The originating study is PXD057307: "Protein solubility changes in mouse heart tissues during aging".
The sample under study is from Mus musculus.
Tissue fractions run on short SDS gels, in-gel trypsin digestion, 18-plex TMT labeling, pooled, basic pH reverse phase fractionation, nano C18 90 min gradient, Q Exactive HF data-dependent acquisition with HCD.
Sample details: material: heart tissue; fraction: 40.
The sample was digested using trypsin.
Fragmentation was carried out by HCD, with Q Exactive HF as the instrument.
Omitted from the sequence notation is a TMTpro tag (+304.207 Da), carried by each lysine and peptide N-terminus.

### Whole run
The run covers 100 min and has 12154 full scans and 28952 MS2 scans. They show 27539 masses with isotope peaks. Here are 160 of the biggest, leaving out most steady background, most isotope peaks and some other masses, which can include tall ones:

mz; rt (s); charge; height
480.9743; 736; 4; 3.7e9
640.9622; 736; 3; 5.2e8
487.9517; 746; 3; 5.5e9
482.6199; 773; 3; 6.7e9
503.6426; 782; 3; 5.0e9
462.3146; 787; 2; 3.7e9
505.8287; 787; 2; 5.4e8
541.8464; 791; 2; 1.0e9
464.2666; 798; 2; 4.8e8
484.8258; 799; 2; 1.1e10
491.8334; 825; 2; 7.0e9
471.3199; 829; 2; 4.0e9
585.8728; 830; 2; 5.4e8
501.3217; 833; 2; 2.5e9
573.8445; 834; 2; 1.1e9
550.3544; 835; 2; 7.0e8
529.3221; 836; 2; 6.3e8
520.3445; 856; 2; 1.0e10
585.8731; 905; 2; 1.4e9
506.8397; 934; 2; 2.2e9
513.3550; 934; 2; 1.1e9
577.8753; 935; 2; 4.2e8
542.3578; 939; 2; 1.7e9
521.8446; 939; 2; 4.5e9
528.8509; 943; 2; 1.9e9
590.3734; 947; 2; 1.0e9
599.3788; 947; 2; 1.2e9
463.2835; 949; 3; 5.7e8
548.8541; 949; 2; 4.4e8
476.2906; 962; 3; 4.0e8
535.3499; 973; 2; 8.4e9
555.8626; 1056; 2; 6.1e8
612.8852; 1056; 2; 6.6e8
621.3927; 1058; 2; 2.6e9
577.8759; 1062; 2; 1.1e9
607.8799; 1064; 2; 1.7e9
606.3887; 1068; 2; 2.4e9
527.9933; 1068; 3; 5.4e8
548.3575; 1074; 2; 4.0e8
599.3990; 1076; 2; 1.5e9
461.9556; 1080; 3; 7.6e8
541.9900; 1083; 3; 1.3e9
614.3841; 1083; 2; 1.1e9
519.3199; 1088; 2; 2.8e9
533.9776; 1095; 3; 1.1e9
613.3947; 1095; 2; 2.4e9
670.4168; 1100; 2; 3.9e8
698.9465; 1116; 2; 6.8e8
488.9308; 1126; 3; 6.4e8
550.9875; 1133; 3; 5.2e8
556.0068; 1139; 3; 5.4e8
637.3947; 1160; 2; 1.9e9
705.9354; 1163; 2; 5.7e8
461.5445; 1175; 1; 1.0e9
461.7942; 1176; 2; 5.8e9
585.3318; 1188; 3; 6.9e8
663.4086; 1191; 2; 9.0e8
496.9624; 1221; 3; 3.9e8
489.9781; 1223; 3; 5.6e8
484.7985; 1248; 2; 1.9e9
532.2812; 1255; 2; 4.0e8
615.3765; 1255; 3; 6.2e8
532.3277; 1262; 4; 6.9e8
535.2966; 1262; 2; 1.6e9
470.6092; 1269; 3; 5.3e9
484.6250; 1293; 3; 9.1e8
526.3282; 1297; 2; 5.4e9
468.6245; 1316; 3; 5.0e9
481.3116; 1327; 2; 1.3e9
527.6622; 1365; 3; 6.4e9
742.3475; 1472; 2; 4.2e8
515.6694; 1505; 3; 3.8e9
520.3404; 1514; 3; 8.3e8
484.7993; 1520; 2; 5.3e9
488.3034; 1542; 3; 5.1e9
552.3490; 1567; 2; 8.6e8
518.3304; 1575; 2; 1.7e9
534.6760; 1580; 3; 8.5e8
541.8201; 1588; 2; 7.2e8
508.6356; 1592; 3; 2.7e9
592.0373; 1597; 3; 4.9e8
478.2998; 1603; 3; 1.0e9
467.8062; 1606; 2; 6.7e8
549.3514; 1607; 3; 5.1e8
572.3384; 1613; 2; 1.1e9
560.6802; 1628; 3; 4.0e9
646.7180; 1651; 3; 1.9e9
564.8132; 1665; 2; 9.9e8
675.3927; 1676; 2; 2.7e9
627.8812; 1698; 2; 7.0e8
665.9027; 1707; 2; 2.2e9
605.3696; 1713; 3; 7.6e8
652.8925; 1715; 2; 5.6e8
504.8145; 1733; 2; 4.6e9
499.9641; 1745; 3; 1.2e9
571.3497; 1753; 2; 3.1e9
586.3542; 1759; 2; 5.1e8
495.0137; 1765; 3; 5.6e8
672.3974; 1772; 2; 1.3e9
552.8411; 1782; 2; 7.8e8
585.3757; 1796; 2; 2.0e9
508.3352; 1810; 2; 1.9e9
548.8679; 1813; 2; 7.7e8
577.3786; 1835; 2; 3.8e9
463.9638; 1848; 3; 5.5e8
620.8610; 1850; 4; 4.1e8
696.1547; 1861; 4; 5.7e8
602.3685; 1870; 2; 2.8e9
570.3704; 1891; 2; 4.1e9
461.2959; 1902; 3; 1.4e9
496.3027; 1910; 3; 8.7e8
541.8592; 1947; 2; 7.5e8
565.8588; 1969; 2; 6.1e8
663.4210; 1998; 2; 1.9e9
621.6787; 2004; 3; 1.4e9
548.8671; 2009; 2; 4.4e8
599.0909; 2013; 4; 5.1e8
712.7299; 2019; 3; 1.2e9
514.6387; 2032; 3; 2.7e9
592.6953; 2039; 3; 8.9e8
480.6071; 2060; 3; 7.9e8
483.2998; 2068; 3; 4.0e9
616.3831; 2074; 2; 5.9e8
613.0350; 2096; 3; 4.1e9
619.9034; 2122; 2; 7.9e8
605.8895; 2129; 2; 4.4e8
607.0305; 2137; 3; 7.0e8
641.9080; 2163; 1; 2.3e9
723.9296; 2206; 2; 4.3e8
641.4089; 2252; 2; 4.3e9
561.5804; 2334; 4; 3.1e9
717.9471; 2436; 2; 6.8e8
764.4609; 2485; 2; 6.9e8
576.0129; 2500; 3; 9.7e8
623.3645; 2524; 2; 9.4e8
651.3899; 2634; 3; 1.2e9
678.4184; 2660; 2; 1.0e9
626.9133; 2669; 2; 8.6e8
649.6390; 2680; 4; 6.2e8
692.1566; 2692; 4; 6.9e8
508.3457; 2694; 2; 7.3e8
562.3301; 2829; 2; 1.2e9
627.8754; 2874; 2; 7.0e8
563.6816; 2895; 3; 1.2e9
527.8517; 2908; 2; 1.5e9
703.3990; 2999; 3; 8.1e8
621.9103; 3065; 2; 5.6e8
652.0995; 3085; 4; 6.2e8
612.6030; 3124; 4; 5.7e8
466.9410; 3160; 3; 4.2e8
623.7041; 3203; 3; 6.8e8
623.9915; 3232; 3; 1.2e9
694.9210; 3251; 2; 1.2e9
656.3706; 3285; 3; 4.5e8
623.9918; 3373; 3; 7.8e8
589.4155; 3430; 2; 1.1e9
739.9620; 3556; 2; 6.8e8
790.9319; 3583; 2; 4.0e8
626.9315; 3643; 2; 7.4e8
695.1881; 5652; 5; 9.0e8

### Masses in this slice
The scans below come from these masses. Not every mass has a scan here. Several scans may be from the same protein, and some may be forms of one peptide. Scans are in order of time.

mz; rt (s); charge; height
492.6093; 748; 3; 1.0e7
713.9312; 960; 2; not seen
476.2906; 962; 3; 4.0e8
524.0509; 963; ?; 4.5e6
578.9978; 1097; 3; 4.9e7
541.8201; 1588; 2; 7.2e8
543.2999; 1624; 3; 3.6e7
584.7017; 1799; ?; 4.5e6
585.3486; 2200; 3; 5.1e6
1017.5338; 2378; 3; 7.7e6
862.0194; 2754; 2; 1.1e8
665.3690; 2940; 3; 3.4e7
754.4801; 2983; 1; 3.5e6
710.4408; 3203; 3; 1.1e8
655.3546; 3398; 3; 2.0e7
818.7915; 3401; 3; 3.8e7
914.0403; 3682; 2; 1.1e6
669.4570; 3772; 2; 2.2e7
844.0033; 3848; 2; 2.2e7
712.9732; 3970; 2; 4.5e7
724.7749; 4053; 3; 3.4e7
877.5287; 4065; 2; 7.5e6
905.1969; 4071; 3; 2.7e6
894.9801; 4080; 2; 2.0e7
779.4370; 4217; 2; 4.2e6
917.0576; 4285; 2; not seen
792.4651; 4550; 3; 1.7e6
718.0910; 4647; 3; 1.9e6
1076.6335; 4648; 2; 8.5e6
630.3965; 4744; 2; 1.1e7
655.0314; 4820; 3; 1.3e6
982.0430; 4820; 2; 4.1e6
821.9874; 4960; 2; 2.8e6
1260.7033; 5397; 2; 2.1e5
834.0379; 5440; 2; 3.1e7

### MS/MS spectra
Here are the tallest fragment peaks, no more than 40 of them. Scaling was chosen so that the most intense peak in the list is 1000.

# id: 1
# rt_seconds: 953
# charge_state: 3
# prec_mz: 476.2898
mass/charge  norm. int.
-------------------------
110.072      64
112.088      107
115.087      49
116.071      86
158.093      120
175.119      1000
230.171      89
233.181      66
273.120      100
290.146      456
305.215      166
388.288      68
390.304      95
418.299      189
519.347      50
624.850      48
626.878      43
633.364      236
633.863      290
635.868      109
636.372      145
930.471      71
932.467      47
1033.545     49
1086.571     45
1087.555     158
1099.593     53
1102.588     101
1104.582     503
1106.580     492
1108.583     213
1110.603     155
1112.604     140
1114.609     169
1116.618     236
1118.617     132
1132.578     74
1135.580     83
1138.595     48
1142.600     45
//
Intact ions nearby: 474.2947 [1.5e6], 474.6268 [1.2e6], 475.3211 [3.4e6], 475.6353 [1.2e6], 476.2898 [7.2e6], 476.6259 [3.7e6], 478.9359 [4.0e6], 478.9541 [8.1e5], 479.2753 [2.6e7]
Peptide candidates:
- ITKGEDR (0.95)
Protein: Titin (Ttn, A2ASS6)
Identified fragments: 112.088: imm. R-17, 158.093: y1-17, 175.119: y1, 273.120: y2-17, 290.146: y2, 305.215: whole tag, 390.304: a1, 418.299: b1, 519.347: b2, 626.878: b6^2

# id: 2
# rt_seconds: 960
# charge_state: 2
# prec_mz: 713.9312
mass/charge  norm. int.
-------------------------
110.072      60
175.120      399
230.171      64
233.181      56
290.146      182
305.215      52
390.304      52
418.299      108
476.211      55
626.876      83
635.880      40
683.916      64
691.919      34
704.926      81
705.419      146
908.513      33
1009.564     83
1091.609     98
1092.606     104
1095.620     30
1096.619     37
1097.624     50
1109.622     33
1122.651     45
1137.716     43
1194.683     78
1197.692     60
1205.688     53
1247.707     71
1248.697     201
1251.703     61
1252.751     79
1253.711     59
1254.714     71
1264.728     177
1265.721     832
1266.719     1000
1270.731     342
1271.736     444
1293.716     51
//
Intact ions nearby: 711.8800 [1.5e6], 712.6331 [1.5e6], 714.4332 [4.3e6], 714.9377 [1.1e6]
The same neutral mass as scan 1, at another charge and at about the same time. Recurring here: scan 1's b1, b6^2, y1 and y2.
Peptide candidates:
- ITKGEDR (0.99)
Protein: Titin (Ttn, A2ASS6)
Identified fragments: 175.120: y1, 290.146: y2, 305.215: whole tag, 390.304: a1, 418.299: b1, 476.211: y4, 626.876: b6^2, 704.926: parent-18^2, 705.419: parent-17^2, 908.513: y5, 1009.564: y6, 1137.716: b5, 1252.751: b6

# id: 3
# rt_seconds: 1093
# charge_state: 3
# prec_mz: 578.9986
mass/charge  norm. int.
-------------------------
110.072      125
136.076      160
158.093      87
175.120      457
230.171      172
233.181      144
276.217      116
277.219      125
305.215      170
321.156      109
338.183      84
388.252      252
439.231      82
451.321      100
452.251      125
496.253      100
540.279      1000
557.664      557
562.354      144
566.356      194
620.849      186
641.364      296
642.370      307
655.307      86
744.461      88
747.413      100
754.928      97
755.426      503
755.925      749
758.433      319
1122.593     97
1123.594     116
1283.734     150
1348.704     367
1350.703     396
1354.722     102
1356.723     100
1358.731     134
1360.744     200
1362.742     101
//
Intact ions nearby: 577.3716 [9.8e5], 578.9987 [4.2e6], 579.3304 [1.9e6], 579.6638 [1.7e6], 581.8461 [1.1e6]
Peptide candidates:
- M[Oxidation]PVKDTTYR (0.99)
Protein: Titin (Ttn, A2ASS6)
Identified fragments: 136.076: imm. Y, 158.093: y1-17, 175.120: y1, 305.215: whole tag, 321.156: y2-17, 338.183: y2, 439.231: y3, 452.251: b1, 540.279: y4, 557.664: parent-64^3, 642.370: y8^2, 655.307: y5, 744.461: int PVKD, 1283.734: y8

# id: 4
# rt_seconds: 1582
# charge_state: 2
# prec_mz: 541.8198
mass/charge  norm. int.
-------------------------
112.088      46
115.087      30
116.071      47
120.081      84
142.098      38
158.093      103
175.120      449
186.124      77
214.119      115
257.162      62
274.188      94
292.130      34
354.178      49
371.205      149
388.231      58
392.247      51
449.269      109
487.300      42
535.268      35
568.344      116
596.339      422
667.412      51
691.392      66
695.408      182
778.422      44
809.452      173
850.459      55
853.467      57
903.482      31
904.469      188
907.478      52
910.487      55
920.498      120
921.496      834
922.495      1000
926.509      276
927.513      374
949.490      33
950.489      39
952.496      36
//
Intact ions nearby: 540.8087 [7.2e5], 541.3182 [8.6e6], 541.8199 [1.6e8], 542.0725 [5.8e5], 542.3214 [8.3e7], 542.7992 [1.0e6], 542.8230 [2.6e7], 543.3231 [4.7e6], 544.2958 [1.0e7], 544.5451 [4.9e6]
Peptide candidates:
- SGFVNVR (0.99)
Protein: Titin (Ttn, A2ASS6)
Identified fragments: 112.088: imm. R-17, 120.081: imm. F, 158.093: y1-17, 175.120: y1, 257.162: y2-17, 274.188: y2, 371.205: y3-17, 388.231: y3, 392.247: b1, 449.269: b2, 487.300: y4, 568.344: a3, 596.339: b3, 667.412: a4, 691.392: y6, 695.408: b4, 809.452: b5

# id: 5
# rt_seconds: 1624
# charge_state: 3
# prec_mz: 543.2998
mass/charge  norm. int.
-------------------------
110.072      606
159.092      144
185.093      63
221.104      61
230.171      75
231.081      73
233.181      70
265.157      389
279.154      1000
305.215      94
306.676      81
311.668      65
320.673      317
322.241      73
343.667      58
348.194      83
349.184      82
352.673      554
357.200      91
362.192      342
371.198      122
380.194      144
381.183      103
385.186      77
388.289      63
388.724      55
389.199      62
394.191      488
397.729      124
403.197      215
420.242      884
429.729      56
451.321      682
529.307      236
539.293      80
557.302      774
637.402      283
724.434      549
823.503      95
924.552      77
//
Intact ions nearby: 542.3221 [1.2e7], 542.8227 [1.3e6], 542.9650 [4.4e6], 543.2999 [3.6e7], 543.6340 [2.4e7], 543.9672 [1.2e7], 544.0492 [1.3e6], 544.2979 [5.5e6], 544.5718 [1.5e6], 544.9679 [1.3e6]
Peptide candidates:
- DHM[Oxidation]TVSWK (0.99)
Protein: Titin (Ttn, A2ASS6)
Identified fragments: 110.072: imm. H, 159.092: imm. W, 279.154: b2^2, 305.215: whole tag, 343.667: b3-18^2, 352.673: b3^2, 394.191: b4-18^2, 403.197: b4^2, 420.242: b1, 451.321: y1, 529.307: a2, 539.293: b2-18, 557.302: b2, 637.402: y2, 724.434: y3, 823.503: y4, 924.552: y5

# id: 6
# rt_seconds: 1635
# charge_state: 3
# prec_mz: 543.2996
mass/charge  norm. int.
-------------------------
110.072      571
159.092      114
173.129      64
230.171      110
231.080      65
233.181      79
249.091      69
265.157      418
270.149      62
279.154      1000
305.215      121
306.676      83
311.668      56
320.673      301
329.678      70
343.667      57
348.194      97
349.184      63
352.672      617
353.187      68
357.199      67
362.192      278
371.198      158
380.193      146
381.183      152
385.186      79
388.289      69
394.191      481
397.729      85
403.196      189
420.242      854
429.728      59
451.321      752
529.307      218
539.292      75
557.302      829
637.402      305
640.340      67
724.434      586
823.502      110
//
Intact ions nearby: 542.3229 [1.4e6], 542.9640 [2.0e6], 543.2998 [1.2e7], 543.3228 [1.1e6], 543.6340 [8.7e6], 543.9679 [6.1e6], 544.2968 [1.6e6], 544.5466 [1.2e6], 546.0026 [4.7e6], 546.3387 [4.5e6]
The same precursor as scan 5 and at about the same time. Shared peaks include scan 5's b2, b2^2, b3^2, b4^2, y1, y2, y3 and y4.
Peptide candidates:
- DHM[Oxidation]TVSWK (0.99)
Protein: Titin (Ttn, A2ASS6)
Identified fragments: 110.072: imm. H, 159.092: imm. W, 231.080: int M[Oxidation]T-18, 249.091: int M[Oxidation]T, 270.149: b2-18^2, 279.154: b2^2, 305.215: whole tag, 343.667: b3-18^2, 352.672: b3^2, 394.191: b4-18^2, 403.196: b4^2, 420.242: b1, 451.321: y1, 529.307: a2, 539.292: b2-18, 557.302: b2, 637.402: y2, 640.340: b3-64, 724.434: y3, 823.502: y4

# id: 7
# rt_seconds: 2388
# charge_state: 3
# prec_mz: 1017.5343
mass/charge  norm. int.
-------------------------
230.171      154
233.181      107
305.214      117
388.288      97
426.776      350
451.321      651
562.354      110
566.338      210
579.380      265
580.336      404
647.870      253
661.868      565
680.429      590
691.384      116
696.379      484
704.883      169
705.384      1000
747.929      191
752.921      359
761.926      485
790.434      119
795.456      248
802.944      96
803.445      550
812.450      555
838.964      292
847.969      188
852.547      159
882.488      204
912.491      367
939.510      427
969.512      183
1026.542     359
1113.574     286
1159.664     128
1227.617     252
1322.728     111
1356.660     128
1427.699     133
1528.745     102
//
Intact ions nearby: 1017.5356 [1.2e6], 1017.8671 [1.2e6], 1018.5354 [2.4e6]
Peptide candidates:
- KDSGYYSLTAENSSGSDTQK (0.99)
Protein: Titin (Ttn, A2ASS6)
Identified fragments: 305.214: whole tag, 426.776: b2^2, 451.321: y1, 562.354: y2-17, 579.380: y2, 580.336: b5^2, 661.868: b6^2, 680.429: y3, 696.379: b7-18^2, 705.384: b7^2, 752.921: b8-18^2, 761.926: b8^2, 795.456: y4, 803.445: b9-18^2, 812.450: b9^2, 838.964: b10-18^2, 847.969: b10^2, 852.547: b2, 882.488: y5, 912.491: b11^2, 939.510: y6, 969.512: b12^2, 1026.542: y7, 1113.574: y8, 1159.664: b5, 1227.617: y9, 1322.728: b6, 1356.660: y10, 1427.699: y11, 1528.745: y12

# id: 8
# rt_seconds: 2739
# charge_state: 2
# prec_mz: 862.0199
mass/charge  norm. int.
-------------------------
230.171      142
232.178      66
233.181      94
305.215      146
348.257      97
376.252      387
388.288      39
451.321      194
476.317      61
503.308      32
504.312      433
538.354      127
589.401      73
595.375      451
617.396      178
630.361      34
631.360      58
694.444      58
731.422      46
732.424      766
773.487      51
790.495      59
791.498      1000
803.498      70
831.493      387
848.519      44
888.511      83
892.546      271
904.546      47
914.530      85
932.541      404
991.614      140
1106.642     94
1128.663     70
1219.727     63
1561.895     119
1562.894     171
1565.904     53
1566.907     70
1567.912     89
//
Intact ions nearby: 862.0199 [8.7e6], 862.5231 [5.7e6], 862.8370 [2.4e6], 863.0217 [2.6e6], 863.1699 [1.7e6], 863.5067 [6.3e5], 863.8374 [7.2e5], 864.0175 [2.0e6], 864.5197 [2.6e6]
Peptide candidates:
- AQIDVTPVGSK (0.99)
Protein: Titin (Ttn, A2ASS6)
Identified fragments: 305.215: whole tag, 348.257: a1, 376.252: b1, 451.321: y1, 476.317: a2, 504.312: b2, 538.354: y2, 589.401: a3, 595.375: y3, 617.396: b3, 694.444: y4, 732.424: b4, 773.487: y5-18, 791.498: y5, 803.498: a5, 831.493: b5, 892.546: y6, 904.546: a6, 914.530: b6-18, 932.541: b6, 991.614: y7, 1106.642: y8, 1128.663: b8, 1219.727: y9

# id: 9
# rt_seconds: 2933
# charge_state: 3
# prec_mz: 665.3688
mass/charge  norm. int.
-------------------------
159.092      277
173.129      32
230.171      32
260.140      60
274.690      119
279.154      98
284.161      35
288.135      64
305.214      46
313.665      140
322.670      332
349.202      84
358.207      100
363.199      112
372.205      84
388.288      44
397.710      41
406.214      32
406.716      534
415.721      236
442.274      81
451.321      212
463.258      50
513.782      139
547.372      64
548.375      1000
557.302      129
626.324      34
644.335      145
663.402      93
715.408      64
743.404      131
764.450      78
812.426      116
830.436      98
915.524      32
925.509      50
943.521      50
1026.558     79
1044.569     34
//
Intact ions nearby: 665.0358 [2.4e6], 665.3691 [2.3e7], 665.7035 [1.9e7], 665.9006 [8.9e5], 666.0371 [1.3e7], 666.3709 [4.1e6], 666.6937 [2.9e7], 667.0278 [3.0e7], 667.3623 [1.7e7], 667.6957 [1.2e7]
Peptide candidates:
- HDSVSLTWTDPK (0.99)
Protein: Titin (Ttn, A2ASS6)
Identified fragments: 159.092: imm. W, 260.140: int TW-28, 274.690: y2^2, 279.154: b2^2, 288.135: int TW, 305.214: whole tag, 313.665: b3-18^2, 322.670: b3^2, 363.199: b4-18^2, 372.205: b4^2, 406.716: b5-18^2, 415.721: b5^2, 442.274: b1, 451.321: y1, 463.258: b6-18^2, 513.782: b7-18^2, 548.375: y2, 557.302: b2, 626.324: b3-18, 644.335: b3, 663.402: y3, 715.408: a4, 743.404: b4, 764.450: y4, 812.426: b5-18, 830.436: b5, 915.524: a6, 925.509: b6-18, 943.521: b6, 1026.558: b7-18, 1044.569: b7

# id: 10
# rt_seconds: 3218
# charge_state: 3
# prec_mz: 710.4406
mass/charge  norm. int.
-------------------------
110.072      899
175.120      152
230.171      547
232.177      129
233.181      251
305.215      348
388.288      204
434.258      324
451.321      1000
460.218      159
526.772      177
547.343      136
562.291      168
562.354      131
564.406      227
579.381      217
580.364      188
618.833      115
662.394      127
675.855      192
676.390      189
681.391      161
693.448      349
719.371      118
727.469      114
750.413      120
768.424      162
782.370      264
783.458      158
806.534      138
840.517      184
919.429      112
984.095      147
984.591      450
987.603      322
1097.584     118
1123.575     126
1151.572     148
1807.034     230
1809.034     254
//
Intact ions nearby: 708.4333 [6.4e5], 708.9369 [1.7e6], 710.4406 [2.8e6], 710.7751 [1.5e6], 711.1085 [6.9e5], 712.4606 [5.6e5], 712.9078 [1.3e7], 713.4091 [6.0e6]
Peptide candidates:
- ELEGTGKLEIK (0.99)
Protein: Titin (Ttn, A2ASS6)
Identified fragments: 305.215: whole tag, 434.258: b1, 451.321: y1, 547.343: b2, 564.406: y2, 662.394: b7^2, 676.390: b3, 693.448: y3, 727.469: y8^2, 783.458: b9^2, 806.534: y4

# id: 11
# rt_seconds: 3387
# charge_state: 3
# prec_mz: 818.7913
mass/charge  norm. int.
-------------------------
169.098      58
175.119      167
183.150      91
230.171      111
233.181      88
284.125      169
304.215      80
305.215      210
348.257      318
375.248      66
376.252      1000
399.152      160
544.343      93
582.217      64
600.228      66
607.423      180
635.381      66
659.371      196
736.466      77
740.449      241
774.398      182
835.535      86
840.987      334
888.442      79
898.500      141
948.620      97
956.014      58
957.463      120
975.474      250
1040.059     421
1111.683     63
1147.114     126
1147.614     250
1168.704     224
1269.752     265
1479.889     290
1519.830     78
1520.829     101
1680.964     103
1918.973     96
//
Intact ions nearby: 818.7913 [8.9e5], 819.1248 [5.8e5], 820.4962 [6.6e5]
Peptide candidates:
- APADDGGSPITGYLVEKR (0.99)
Protein: Titin (Ttn, A2ASS6)
Identified fragments: 169.098: int PA, 175.119: y1, 284.125: int PAD, 304.215: y2^2, 305.215: whole tag, 348.257: a1, 376.252: b1, 399.152: int PADD, 544.343: b3, 607.423: y2, 635.381: y8^2, 659.371: b4, 736.466: y3, 740.449: y10^2, 774.398: b5, 835.535: y4, 840.987: y13^2, 888.442: b7, 898.500: y14^2, 948.620: y5, 956.014: y15^2, 957.463: b8-18, 975.474: b8, 1040.059: y17^2, 1111.683: y6, 1168.704: y7, 1269.752: y8, 1479.889: y10, 1680.964: y13

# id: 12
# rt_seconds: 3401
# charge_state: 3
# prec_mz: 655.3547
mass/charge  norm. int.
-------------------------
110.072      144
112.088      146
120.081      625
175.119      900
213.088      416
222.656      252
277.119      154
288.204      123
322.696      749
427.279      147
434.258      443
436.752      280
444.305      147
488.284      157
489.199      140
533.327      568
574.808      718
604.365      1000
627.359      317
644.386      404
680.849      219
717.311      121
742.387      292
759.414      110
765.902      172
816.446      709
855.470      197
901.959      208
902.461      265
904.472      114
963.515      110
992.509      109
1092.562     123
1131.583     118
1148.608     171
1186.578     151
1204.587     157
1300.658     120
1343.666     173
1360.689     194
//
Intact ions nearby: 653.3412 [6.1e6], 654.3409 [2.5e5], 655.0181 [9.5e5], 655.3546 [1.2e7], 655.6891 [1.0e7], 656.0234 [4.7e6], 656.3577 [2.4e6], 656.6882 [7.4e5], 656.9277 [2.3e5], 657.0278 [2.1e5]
Peptide candidates:
- EVAPDFELDAELRR (0.99)
Protein: Titin (Ttn, A2ASS6)
Identified fragments: 112.088: imm. R-17, 120.081: imm. F, 175.119: y1, 213.088: int PD, 222.656: y3^2, 277.119: int FE, 322.696: y5^2, 427.279: y3-17, 434.258: b1, 436.752: y7^2, 444.305: y3, 489.199: int PDFE, 533.327: b2, 574.808: y9^2, 604.365: b3, 627.359: y5-17, 644.386: y5, 680.849: y11^2, 717.311: int PDFELD, 742.387: y6-17, 759.414: y6, 765.902: y13^2, 816.446: b5, 855.470: y7-17, 963.515: b6, 1092.562: b7, 1131.583: y9-17, 1148.608: y9, 1343.666: y11-17, 1360.689: y11

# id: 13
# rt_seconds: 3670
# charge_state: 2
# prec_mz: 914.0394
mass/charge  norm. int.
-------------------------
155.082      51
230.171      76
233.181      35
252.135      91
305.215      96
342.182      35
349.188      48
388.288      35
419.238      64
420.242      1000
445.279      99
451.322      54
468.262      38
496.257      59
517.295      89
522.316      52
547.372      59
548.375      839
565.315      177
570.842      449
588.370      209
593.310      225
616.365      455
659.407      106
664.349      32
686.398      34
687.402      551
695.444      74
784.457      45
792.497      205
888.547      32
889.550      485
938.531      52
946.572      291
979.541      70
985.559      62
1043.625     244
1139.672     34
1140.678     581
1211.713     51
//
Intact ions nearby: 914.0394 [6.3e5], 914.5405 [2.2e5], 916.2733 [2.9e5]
Peptide candidates:
- DPVAPPGPPFPK (0.99)
Protein: Titin (Ttn, A2ASS6)
Identified fragments: 155.082: int PG, 252.135: int PPG, 305.215: whole tag, 342.182: int PPF, 349.188: int PPGP, 420.242: b1, 451.322: y1, 496.257: int PGPPF, 517.295: b2, 522.316: y7^2, 548.375: y2, 570.842: y8^2, 588.370: a3, 593.310: int PPGPPF, 616.365: b3, 659.407: a4, 687.402: b4, 695.444: y3, 784.457: b5, 792.497: y4, 889.550: y5, 938.531: b7, 946.572: y6, 1043.625: y7, 1140.678: y8, 1211.713: y9

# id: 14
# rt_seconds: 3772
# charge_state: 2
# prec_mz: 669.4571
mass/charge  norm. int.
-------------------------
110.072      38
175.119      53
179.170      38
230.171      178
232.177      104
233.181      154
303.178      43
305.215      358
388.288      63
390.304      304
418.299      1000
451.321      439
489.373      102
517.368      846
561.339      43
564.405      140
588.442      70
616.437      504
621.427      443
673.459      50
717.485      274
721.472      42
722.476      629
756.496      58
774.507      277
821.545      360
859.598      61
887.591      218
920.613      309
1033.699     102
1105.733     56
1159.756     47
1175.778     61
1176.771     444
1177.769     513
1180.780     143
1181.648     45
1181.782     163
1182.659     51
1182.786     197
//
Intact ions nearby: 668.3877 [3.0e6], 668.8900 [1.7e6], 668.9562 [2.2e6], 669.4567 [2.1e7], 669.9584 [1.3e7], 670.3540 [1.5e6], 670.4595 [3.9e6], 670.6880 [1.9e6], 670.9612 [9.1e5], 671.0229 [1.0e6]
Peptide candidates:
- LVVTGLK (0.99)
Protein: Titin (Ttn, A2ASS6)
Identified fragments: 305.215: whole tag, 390.304: a1, 418.299: b1, 451.321: y1, 489.373: a2, 517.368: b2, 564.405: y2, 588.442: a3, 616.437: b3, 621.427: y3, 717.485: b4, 722.476: y4, 756.496: b5-18, 774.507: b5, 821.545: y5, 859.598: a6, 887.591: b6, 920.613: y6

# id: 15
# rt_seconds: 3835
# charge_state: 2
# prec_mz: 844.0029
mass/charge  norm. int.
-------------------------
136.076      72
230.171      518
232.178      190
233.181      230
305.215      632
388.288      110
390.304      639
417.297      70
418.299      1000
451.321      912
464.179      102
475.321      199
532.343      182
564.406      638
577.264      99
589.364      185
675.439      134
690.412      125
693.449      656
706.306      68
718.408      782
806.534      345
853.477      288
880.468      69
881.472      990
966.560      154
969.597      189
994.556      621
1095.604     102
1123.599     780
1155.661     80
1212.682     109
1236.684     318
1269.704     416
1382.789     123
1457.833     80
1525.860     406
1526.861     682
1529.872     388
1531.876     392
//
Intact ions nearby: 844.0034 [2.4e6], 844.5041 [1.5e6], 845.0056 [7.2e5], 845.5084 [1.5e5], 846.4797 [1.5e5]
Peptide candidates:
- IGGGEYIELK (0.99)
Protein: Titin (Ttn, A2ASS6)
Identified fragments: 136.076: imm. Y, 305.215: whole tag, 390.304: a1, 418.299: b1, 451.321: y1, 475.321: b2, 532.343: b3, 564.406: y2, 589.364: b4, 675.439: y3-18, 690.412: a5, 693.449: y3, 718.408: b5, 806.534: y4, 853.477: a6, 881.472: b6, 966.560: a7, 969.597: y5, 994.556: b7, 1095.604: a8, 1123.599: b8, 1155.661: y7, 1212.682: y8, 1236.684: b9, 1269.704: y9

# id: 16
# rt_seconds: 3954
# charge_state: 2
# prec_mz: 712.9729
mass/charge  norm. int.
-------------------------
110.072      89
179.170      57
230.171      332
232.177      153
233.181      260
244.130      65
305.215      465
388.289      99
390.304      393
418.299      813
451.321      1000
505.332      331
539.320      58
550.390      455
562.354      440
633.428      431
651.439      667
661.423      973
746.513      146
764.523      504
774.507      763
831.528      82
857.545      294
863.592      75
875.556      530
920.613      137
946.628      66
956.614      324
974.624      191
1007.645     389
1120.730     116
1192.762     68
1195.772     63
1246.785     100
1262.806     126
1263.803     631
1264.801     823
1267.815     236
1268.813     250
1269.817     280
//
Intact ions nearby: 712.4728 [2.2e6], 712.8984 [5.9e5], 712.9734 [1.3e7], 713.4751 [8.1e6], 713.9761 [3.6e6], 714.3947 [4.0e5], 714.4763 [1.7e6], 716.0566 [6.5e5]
Peptide candidates:
- LSGVLTVK (0.99)
Protein: Titin (Ttn, A2ASS6)
Identified fragments: 244.130: int SGV, 305.215: whole tag, 390.304: a1, 418.299: b1, 451.321: y1, 505.332: b2, 550.390: y2, 562.354: b3, 633.428: y3-18, 651.439: y3, 661.423: b4, 746.513: y4-18, 764.523: y4, 774.507: b5, 857.545: b6-18, 863.592: y5, 875.556: b6, 920.613: y6, 946.628: a7, 956.614: b7-18, 974.624: b7, 1007.645: y7

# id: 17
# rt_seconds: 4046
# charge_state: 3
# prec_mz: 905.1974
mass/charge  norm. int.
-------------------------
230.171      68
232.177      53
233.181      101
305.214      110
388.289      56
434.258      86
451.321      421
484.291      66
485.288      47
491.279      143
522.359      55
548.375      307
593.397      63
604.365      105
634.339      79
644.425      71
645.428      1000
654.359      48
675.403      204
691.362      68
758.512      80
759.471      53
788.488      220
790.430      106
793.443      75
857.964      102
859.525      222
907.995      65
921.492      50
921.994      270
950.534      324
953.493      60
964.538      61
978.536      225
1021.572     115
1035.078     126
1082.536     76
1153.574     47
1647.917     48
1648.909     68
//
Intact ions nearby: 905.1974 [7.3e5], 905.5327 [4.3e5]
Peptide candidates:
- EAEGVYEAKEQLLPPK (0.99)
Protein: Titin (Ttn, A2ASS6)
Identified fragments: 305.214: whole tag, 434.258: b1, 451.321: y1, 548.375: y2, 634.339: b3, 645.428: y3, 691.362: b4, 758.512: y4, 790.430: b5, 793.443: b9^2, 857.964: b10^2, 921.994: b11^2, 953.493: b6, 978.536: b12^2, 1035.078: b13^2, 1082.536: b7, 1153.574: b8

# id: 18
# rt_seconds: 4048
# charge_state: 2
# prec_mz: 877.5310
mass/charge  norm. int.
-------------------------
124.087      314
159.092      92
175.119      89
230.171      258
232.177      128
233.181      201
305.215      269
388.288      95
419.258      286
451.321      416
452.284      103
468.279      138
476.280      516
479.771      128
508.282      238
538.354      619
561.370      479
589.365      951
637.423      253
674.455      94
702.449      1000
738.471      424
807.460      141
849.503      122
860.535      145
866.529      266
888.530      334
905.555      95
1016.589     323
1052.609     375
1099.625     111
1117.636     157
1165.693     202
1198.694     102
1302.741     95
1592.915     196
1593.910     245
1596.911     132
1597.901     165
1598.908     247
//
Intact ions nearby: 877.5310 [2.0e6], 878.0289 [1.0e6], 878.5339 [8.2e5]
Peptide candidates:
- NGILWQTVSK (0.99)
Protein: Titin (Ttn, A2ASS6)
Identified fragments: 159.092: imm. W, 305.215: whole tag, 419.258: b1, 451.321: y1, 476.280: b2, 538.354: y2, 561.370: a3, 589.365: b3, 637.423: y3, 674.455: a4, 702.449: b4, 738.471: y4, 849.503: y5-17, 860.535: a5, 866.529: y5, 888.530: b5, 1016.589: b6, 1052.609: y6, 1099.625: b7-18, 1117.636: b7, 1165.693: y7, 1198.694: b8-18

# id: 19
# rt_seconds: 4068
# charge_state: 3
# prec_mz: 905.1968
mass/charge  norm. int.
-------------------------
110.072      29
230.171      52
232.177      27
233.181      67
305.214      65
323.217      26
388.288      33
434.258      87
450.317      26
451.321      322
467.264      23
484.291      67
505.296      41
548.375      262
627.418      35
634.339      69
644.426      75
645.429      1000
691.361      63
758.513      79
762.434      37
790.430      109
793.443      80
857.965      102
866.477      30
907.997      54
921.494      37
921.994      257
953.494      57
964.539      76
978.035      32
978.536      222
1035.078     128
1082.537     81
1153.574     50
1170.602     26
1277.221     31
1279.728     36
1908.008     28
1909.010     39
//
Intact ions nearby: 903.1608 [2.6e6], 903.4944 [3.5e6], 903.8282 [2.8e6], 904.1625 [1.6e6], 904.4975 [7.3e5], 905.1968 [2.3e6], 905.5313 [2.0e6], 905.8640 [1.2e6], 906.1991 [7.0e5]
The same precursor as scan 17 and at about the same time. Recurring here: that scan's b10^2, b11^2, b12^2, b13^2, y1, y2, y3 and y4.
Peptide candidates:
- EAEGVYEAKEQLLPPK (0.99)
Protein: Titin (Ttn, A2ASS6)
Identified fragments: 305.214: whole tag, 323.217: y3^2, 434.258: b1, 451.321: y1, 505.296: b2, 548.375: y2, 627.418: y3-18, 634.339: b3, 645.429: y3, 691.361: b4, 758.513: y4, 762.434: a5, 790.430: b5, 793.443: b9^2, 857.965: b10^2, 921.994: b11^2, 953.494: b6, 978.536: b12^2, 1035.078: b13^2, 1082.537: b7, 1153.574: b8

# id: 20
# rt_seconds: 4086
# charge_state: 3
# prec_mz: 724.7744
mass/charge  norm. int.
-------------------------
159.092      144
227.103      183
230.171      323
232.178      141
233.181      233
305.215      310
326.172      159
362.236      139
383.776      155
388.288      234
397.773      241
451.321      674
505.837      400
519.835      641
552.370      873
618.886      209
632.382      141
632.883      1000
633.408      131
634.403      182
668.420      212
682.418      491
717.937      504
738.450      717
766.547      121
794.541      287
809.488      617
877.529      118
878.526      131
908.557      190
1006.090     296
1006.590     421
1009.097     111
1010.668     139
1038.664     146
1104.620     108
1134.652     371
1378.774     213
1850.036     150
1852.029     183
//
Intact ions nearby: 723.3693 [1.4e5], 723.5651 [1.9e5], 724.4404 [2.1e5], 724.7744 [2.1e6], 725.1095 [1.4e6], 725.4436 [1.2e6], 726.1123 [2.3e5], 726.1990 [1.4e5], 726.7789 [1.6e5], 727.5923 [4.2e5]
Peptide candidates:
- GKPFPEVAWTK (0.99)
Protein: Titin (Ttn, A2ASS6)
Identified fragments: 159.092: imm. W, 227.103: int PE, 305.215: whole tag, 326.172: int PEV, 362.236: b1, 397.773: b2^2, 451.321: y1, 519.835: b4^2, 552.370: y2, 632.883: b6^2, 682.418: b7^2, 717.937: b8^2, 738.450: y3, 766.547: a2, 794.541: b2, 809.488: y4, 908.557: y5, 1010.668: a4, 1038.664: b4, 1134.652: y7, 1378.774: y9

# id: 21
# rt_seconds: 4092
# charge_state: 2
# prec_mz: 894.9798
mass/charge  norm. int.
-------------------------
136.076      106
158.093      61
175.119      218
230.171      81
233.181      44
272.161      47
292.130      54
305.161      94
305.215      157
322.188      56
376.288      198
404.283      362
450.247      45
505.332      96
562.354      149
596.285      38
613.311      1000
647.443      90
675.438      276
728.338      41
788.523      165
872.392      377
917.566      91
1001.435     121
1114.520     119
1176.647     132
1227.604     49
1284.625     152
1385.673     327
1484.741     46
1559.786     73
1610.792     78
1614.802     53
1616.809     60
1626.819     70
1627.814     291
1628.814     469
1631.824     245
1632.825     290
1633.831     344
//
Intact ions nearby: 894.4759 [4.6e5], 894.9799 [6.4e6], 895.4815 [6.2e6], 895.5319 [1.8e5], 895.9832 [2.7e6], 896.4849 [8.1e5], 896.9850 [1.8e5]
Peptide candidates:
- VTGLIEGSDYQFR (0.99)
Protein: Titin (Ttn, A2ASS6)
Identified fragments: 136.076: imm. Y, 158.093: y1-17, 175.119: y1, 272.161: int TGL, 292.130: int YQ, 305.161: y2-17, 305.215: whole tag, 322.188: y2, 376.288: a1, 404.283: b1, 450.247: y3, 505.332: b2, 562.354: b3, 596.285: y4-17, 613.311: y4, 647.443: a4, 675.438: b4, 728.338: y5, 788.523: b5, 872.392: y7, 917.566: b6, 1001.435: y8, 1114.520: y9, 1176.647: b9, 1227.604: y10, 1284.625: y11, 1385.673: y12

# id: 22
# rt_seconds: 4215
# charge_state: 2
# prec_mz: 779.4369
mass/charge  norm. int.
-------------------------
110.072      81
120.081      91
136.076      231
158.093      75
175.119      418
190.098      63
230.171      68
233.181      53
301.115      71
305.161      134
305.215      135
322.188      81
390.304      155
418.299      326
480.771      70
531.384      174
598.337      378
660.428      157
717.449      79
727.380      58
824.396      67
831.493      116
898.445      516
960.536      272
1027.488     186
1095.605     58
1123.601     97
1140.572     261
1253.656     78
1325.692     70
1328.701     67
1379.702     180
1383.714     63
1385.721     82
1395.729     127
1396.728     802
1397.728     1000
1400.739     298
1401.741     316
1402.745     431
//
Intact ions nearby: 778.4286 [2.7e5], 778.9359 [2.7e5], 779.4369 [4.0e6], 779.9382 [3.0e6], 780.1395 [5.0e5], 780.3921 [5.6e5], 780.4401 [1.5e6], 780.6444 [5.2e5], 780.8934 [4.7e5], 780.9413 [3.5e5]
Peptide candidates:
- LIEGNEYIFR (0.50)
- LLEGNEYIFR (0.50)
Leucine and isoleucine cannot be told apart here.
Protein: Titin (Ttn, A2ASS6)
Identified fragments, taking the likeliest candidate: 120.081: imm. F, 136.076: imm. Y, 158.093: y1-17, 175.119: y1, 301.115: int EGN, 305.161: y2-17, 305.215: whole tag, 322.188: y2, 390.304: a1, 418.299: b1, 531.384: b2, 598.337: y4, 660.428: b3, 717.449: b4, 727.380: y5, 824.396: y6-17, 831.493: b5, 898.445: y7, 960.536: b6, 1027.488: y8, 1095.605: a7, 1123.601: b7, 1140.572: y9

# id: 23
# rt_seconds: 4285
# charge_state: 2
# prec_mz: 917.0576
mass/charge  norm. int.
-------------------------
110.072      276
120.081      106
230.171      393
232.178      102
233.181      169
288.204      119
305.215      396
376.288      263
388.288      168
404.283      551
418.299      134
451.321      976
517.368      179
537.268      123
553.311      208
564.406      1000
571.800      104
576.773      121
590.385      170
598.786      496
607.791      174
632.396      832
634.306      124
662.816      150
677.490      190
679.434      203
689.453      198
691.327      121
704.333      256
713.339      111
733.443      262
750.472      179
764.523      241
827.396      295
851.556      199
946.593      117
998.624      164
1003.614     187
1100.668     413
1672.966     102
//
Peptide candidates:
- VLDTPGPVADLK (0.99)
Protein: Titin (Ttn, A2ASS6)
Identified fragments: 305.215: whole tag, 376.288: a1, 404.283: b1, 451.321: y1, 517.368: b2, 537.268: int PGPVAD, 564.406: y2, 632.396: b3, 679.434: y3, 733.443: b4, 750.472: y4, 946.593: y6, 1003.614: y7, 1100.668: y8

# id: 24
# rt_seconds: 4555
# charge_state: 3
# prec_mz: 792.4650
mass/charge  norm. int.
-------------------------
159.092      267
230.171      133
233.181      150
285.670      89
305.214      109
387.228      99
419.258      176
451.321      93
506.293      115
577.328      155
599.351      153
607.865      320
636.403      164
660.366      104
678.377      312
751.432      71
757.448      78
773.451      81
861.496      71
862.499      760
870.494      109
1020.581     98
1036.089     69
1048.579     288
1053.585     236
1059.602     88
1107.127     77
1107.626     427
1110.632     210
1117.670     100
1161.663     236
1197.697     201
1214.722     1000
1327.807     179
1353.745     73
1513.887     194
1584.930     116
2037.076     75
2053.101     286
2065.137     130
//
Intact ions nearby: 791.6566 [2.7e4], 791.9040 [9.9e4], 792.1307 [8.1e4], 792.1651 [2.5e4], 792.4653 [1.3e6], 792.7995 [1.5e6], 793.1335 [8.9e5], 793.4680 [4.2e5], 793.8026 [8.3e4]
Peptide candidates:
- NSATLAWLPPLRDGGAK (0.99)
Protein: Titin (Ttn, A2ASS6)
Identified fragments: 159.092: imm. W, 305.214: whole tag, 419.258: b1, 451.321: y1, 506.293: b2, 577.328: b3, 599.351: y9-17^2, 607.865: y9^2, 636.403: y4, 660.366: b4-18, 678.377: b4, 751.432: y5, 757.448: y11^2, 773.451: b5-18, 861.496: b13-18^2, 862.499: b6, 870.494: b13^2, 1020.581: a7, 1048.579: b7, 1117.670: y8, 1161.663: b8, 1197.697: y9-17, 1214.722: y9, 1327.807: y10, 1513.887: y11, 1584.930: y12

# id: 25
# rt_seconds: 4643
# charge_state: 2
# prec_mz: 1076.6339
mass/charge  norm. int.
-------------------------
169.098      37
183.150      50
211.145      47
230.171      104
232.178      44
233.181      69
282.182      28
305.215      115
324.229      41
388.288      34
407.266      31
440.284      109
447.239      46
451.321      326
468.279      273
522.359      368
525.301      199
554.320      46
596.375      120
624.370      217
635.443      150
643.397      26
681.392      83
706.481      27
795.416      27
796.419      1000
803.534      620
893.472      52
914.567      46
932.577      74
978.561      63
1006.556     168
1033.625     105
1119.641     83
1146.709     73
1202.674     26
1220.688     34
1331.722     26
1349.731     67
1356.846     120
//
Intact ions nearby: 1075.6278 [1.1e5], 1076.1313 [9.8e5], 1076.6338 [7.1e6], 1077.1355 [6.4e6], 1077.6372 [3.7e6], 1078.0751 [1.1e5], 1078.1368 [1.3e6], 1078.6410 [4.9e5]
Peptide candidates:
- YGVGDPILTEPAIAK (0.99)
Protein: Titin (Ttn, A2ASS6)
Identified fragments: 169.098: int PA, 183.150: int PI-28, 211.145: int PI, 282.182: int PAI, 305.215: whole tag, 324.229: int PIL, 440.284: a1, 451.321: y1, 468.279: b1, 522.359: y2, 525.301: b2, 554.320: int PILTE, 596.375: a3, 624.370: b3, 635.443: y3, 681.392: b4, 706.481: y4, 796.419: b5, 803.534: y5, 893.472: b6, 914.567: y6-18, 932.577: y6, 978.561: a7, 1006.556: b7, 1033.625: y7, 1119.641: b8, 1146.709: y8, 1202.674: b9-18, 1220.688: b9, 1331.722: b10-18, 1349.731: b10, 1356.846: y10

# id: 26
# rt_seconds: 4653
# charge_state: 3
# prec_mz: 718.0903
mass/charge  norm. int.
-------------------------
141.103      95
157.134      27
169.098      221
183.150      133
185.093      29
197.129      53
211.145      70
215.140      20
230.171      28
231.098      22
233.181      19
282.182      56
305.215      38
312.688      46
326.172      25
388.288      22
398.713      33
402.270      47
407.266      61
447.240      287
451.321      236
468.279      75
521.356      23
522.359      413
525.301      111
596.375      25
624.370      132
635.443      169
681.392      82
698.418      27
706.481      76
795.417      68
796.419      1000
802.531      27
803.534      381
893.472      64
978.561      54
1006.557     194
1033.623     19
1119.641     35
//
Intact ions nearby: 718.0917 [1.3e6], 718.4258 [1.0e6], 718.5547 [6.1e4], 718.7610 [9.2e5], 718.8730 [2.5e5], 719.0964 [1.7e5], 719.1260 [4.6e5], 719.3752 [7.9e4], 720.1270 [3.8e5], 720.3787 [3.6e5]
Same neutral mass as scan 25, at another charge and at about the same time. Shared peaks include scan 25's b7, b8, y1, y2, y3, y4, y5 and y7.
Peptide candidates:
- YGVGDPILTEPAIAK (0.99)
Protein: Titin (Ttn, A2ASS6)
Identified fragments: 141.103: int PA-28, 169.098: int PA, 183.150: int PI-28, 197.129: int LT-18, 211.145: int PI, 215.140: int LT, 231.098: int TE, 282.182: int PAI, 305.215: whole tag, 326.172: int DPI, 402.270: y5^2, 451.321: y1, 468.279: b1, 522.359: y2, 525.301: b2, 596.375: a3, 624.370: b3, 635.443: y3, 681.392: b4, 706.481: y4, 796.419: b5, 803.534: y5, 893.472: b6, 978.561: a7, 1006.557: b7, 1033.623: y7, 1119.641: b8

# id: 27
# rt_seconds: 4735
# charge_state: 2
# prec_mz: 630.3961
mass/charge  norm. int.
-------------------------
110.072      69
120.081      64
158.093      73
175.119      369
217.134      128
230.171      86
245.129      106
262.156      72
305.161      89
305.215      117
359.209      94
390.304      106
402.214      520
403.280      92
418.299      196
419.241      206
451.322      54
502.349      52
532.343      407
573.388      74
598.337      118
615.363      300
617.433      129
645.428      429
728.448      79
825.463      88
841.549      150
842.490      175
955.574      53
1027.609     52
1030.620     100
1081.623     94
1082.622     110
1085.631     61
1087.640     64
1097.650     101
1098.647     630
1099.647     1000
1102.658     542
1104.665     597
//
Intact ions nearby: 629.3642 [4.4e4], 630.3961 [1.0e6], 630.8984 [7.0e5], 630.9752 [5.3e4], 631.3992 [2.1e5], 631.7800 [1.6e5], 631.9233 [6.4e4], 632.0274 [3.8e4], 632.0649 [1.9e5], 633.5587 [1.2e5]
Peptide candidates:
- LNIPVPFR (0.99)
Protein: Titin (Ttn, A2ASS6)
Identified fragments: 120.081: imm. F, 158.093: y1-17, 175.119: y1, 217.134: int PF-28, 245.129: int PF, 305.161: y2-17, 305.215: whole tag, 390.304: a1, 402.214: y3-17, 418.299: b1, 419.241: y3, 532.343: b2, 598.337: y5-17, 615.363: y5, 617.433: a3, 645.428: b3, 728.448: y6, 825.463: y7-17, 841.549: b5, 842.490: y7

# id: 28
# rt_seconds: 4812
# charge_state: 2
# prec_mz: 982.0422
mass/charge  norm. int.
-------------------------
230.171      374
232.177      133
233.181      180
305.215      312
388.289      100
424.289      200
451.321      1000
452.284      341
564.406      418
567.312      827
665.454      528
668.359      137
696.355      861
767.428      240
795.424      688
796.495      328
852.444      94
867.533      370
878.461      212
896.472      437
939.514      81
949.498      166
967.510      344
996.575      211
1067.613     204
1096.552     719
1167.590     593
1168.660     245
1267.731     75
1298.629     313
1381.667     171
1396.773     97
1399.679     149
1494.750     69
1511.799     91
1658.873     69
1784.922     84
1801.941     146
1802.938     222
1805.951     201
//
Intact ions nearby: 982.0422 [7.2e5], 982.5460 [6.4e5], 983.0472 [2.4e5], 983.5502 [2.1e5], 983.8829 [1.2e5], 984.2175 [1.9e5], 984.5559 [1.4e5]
Peptide candidates:
- FDEVTAEAMTLK (0.99)
Protein: Titin (Ttn, A2ASS6)
Identified fragments: 305.215: whole tag, 424.289: a1, 451.321: y1, 452.284: b1, 564.406: y2, 567.312: b2, 665.454: y3, 668.359: a3, 696.355: b3, 767.428: a4, 795.424: b4, 796.495: y4, 867.533: y5, 878.461: b5-18, 896.472: b5, 939.514: a6, 949.498: b6-18, 967.510: b6, 996.575: y6, 1067.613: y7, 1096.552: b7, 1167.590: b8, 1168.660: y8, 1267.731: y9, 1298.629: b9, 1381.667: b10-18, 1396.773: y10, 1399.679: b10, 1494.750: b11-18, 1511.799: y11

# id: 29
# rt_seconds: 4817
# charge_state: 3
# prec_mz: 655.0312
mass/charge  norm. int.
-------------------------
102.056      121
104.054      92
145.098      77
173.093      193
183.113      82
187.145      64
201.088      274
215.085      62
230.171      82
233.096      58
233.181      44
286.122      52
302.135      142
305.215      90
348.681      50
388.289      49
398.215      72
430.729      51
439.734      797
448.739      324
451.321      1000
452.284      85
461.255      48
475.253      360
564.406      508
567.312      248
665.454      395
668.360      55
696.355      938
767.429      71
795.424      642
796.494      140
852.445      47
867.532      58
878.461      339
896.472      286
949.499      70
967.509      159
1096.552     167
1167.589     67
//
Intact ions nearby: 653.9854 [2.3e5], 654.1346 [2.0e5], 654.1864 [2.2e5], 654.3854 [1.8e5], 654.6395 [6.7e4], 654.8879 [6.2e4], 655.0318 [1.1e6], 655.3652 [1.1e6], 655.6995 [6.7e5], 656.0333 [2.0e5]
The same neutral mass as scan 28, in a different charge state and at about the same time. Shared peaks include that scan's b6, b7, b8, y1, y2, y3, y4 and y5.
Peptide candidates:
- FDEVTAEAMTLK (0.99)
Protein: Titin (Ttn, A2ASS6)
Identified fragments: 102.056: imm. E, 104.054: imm. M, 145.098: int TA-28, 173.093: int TA, 201.088: int AE, 215.085: int MT-18, 233.096: int MT, 302.135: int TAE, 305.215: whole tag, 451.321: y1, 452.284: b1, 564.406: y2, 567.312: b2, 665.454: y3, 668.360: a3, 696.355: b3, 767.429: a4, 795.424: b4, 796.494: y4, 867.532: y5, 878.461: b5-18, 896.472: b5, 949.499: b6-18, 967.509: b6, 1096.552: b7, 1167.589: b8

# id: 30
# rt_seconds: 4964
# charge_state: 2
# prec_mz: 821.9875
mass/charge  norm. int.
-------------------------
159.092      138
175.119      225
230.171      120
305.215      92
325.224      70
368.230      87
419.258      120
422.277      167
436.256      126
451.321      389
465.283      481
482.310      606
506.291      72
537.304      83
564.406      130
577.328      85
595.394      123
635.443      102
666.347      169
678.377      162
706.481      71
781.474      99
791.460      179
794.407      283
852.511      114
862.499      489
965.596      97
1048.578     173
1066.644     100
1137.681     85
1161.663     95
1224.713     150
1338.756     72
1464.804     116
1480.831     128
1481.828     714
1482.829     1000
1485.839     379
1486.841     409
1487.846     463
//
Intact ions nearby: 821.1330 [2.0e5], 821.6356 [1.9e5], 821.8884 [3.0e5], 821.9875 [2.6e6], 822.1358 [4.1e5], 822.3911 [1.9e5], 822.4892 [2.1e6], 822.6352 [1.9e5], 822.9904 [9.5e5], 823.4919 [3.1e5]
Relative to scan 24, this peptide measures about 732.41 Da lighter. Recurring here: that scan's b1, b2, b3, b4, b6, b7 and b8. Shifted by that mass: scan 24's y9 to 482.310 (y4 here), y10 to 595.394 (y5 here), y11 to 781.474 (y6 here), y12 to 852.511 (y7 here).
Peptide candidates:
- NSATLAWLPPLR (0.99)
Protein: Titin (Ttn, A2ASS6)
Identified fragments: 159.092: imm. W, 175.119: y1, 305.215: whole tag, 368.230: y3-17, 419.258: b1, 465.283: y4-17, 482.310: y4, 506.291: b2, 577.328: b3, 595.394: y5, 678.377: b4, 781.474: y6, 791.460: b5, 852.511: y7, 862.499: b6, 965.596: y8, 1048.578: b7, 1066.644: y9, 1137.681: y10, 1161.663: b8, 1224.713: y11

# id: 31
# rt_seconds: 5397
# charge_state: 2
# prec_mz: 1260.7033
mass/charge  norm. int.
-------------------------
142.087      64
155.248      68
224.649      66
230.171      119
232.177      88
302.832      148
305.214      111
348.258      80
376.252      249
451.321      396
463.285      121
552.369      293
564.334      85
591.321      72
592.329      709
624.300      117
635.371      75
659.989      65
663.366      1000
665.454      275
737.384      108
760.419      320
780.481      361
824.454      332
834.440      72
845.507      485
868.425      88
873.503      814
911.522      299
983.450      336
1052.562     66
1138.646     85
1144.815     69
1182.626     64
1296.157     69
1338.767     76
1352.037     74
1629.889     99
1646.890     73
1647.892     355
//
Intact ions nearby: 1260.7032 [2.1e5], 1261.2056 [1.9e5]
Peptide candidates:
- ASEAPLPPDSLNIMDITK (0.99)
Protein: Titin (Ttn, A2ASS6)
Identified fragments: 305.214: whole tag, 348.258: a1, 376.252: b1, 451.321: y1, 463.285: b2, 552.369: y2, 564.334: a3, 592.329: b3, 624.300: int PPDSLN, 635.371: a4, 663.366: b4, 665.454: y3, 760.419: b5, 780.481: y4, 824.454: y12^2, 845.507: a6, 873.503: b6, 911.522: y5, 1138.646: y7, 1182.626: b9, 1338.767: y9, 1629.889: y12-18, 1647.892: y12

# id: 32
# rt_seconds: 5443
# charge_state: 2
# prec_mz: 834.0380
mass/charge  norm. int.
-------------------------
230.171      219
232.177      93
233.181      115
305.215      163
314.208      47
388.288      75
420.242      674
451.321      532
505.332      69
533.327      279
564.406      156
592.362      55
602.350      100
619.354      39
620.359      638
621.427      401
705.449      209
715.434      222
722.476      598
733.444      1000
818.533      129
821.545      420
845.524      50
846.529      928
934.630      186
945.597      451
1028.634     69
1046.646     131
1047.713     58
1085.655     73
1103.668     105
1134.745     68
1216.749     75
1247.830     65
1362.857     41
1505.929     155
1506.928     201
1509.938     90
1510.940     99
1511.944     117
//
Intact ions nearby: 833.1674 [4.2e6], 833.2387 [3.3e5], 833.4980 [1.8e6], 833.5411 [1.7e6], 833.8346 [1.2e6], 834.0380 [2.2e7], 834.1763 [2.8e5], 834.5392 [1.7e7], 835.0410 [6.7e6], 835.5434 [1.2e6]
Peptide candidates:
- DLSLIVTGLK (0.99)
Protein: Titin (Ttn, A2ASS6)
Identified fragments: 305.215: whole tag, 314.208: int LSL, 420.242: b1, 451.321: y1, 505.332: a2, 533.327: b2, 564.406: y2, 592.362: a3, 602.350: b3-18, 620.359: b3, 621.427: y3, 705.449: y4-17, 715.434: b4-18, 722.476: y4, 733.444: b4, 818.533: a5, 821.545: y5, 846.529: b5, 934.630: y6, 945.597: b6, 1028.634: b7-18, 1046.646: b7, 1047.713: y7, 1085.655: b8-18, 1103.668: b8, 1134.745: y8, 1216.749: b9, 1247.830: y9

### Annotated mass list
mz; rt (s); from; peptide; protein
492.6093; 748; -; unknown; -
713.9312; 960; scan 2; ITKGEDR; Ttn
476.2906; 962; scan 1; ITKGEDR; Ttn
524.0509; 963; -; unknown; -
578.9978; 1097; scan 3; M[Oxidation]PVKDTTYR; Ttn
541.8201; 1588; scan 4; SGFVNVR; Ttn
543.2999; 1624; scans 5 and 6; DHM[Oxidation]TVSWK; Ttn
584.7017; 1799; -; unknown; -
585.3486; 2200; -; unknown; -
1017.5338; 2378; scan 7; KDSGYYSLTAENSSGSDTQK; Ttn
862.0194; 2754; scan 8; AQIDVTPVGSK; Ttn
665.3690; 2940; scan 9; HDSVSLTWTDPK; Ttn
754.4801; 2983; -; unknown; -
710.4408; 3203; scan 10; ELEGTGKLEIK; Ttn
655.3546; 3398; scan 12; EVAPDFELDAELRR; Ttn
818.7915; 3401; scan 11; APADDGGSPITGYLVEKR; Ttn
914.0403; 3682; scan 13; DPVAPPGPPFPK; Ttn
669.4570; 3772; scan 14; LVVTGLK; Ttn
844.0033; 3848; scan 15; IGGGEYIELK; Ttn
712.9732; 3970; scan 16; LSGVLTVK; Ttn
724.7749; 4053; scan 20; GKPFPEVAWTK; Ttn
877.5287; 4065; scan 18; NGILWQTVSK; Ttn
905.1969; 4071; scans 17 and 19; EAEGVYEAKEQLLPPK; Ttn
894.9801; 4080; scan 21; VTGLIEGSDYQFR; Ttn
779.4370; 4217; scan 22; LIEGNEYIFR (I or L uncertain); Ttn
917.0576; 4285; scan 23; VLDTPGPVADLK; Ttn
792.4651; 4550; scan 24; NSATLAWLPPLRDGGAK; Ttn
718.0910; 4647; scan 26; YGVGDPILTEPAIAK; Ttn
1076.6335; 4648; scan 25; YGVGDPILTEPAIAK; Ttn
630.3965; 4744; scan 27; LNIPVPFR; Ttn
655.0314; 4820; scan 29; FDEVTAEAMTLK; Ttn
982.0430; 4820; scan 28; FDEVTAEAMTLK; Ttn
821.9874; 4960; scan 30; NSATLAWLPPLR; Ttn
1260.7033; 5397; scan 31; ASEAPLPPDSLNIMDITK; Ttn
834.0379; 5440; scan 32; DLSLIVTGLK; Ttn

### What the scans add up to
- Scans 1, 2, 3, 4, 5, 6, 7, 8, 9, 10, 11, 12, 13, 14, 15, 16, 17, 18, 19, 20, 21, 22, 23, 24, 25, 26, 27, 28, 29, 30, 31 and 32: 27 peptides of Titin (Ttn, A2ASS6). These scans cover residues 15724-15732, 16193-16200, 16348-16357, 16408-16414, 18171-18183, 18206-18217, 18269-18275, 19052-19062, 19996-20003, 20016-20026, 20149-20158, 20484-20495, 20602-20618, 20644-20653, 20675-20690, 20753-20772, 21257-21271, 21291-21316, 21874-21885, 21978-21989, 22560-22573, 22646-22652, 22750-22767, 23090-23099 and 23290-23300 of its 35213 residues.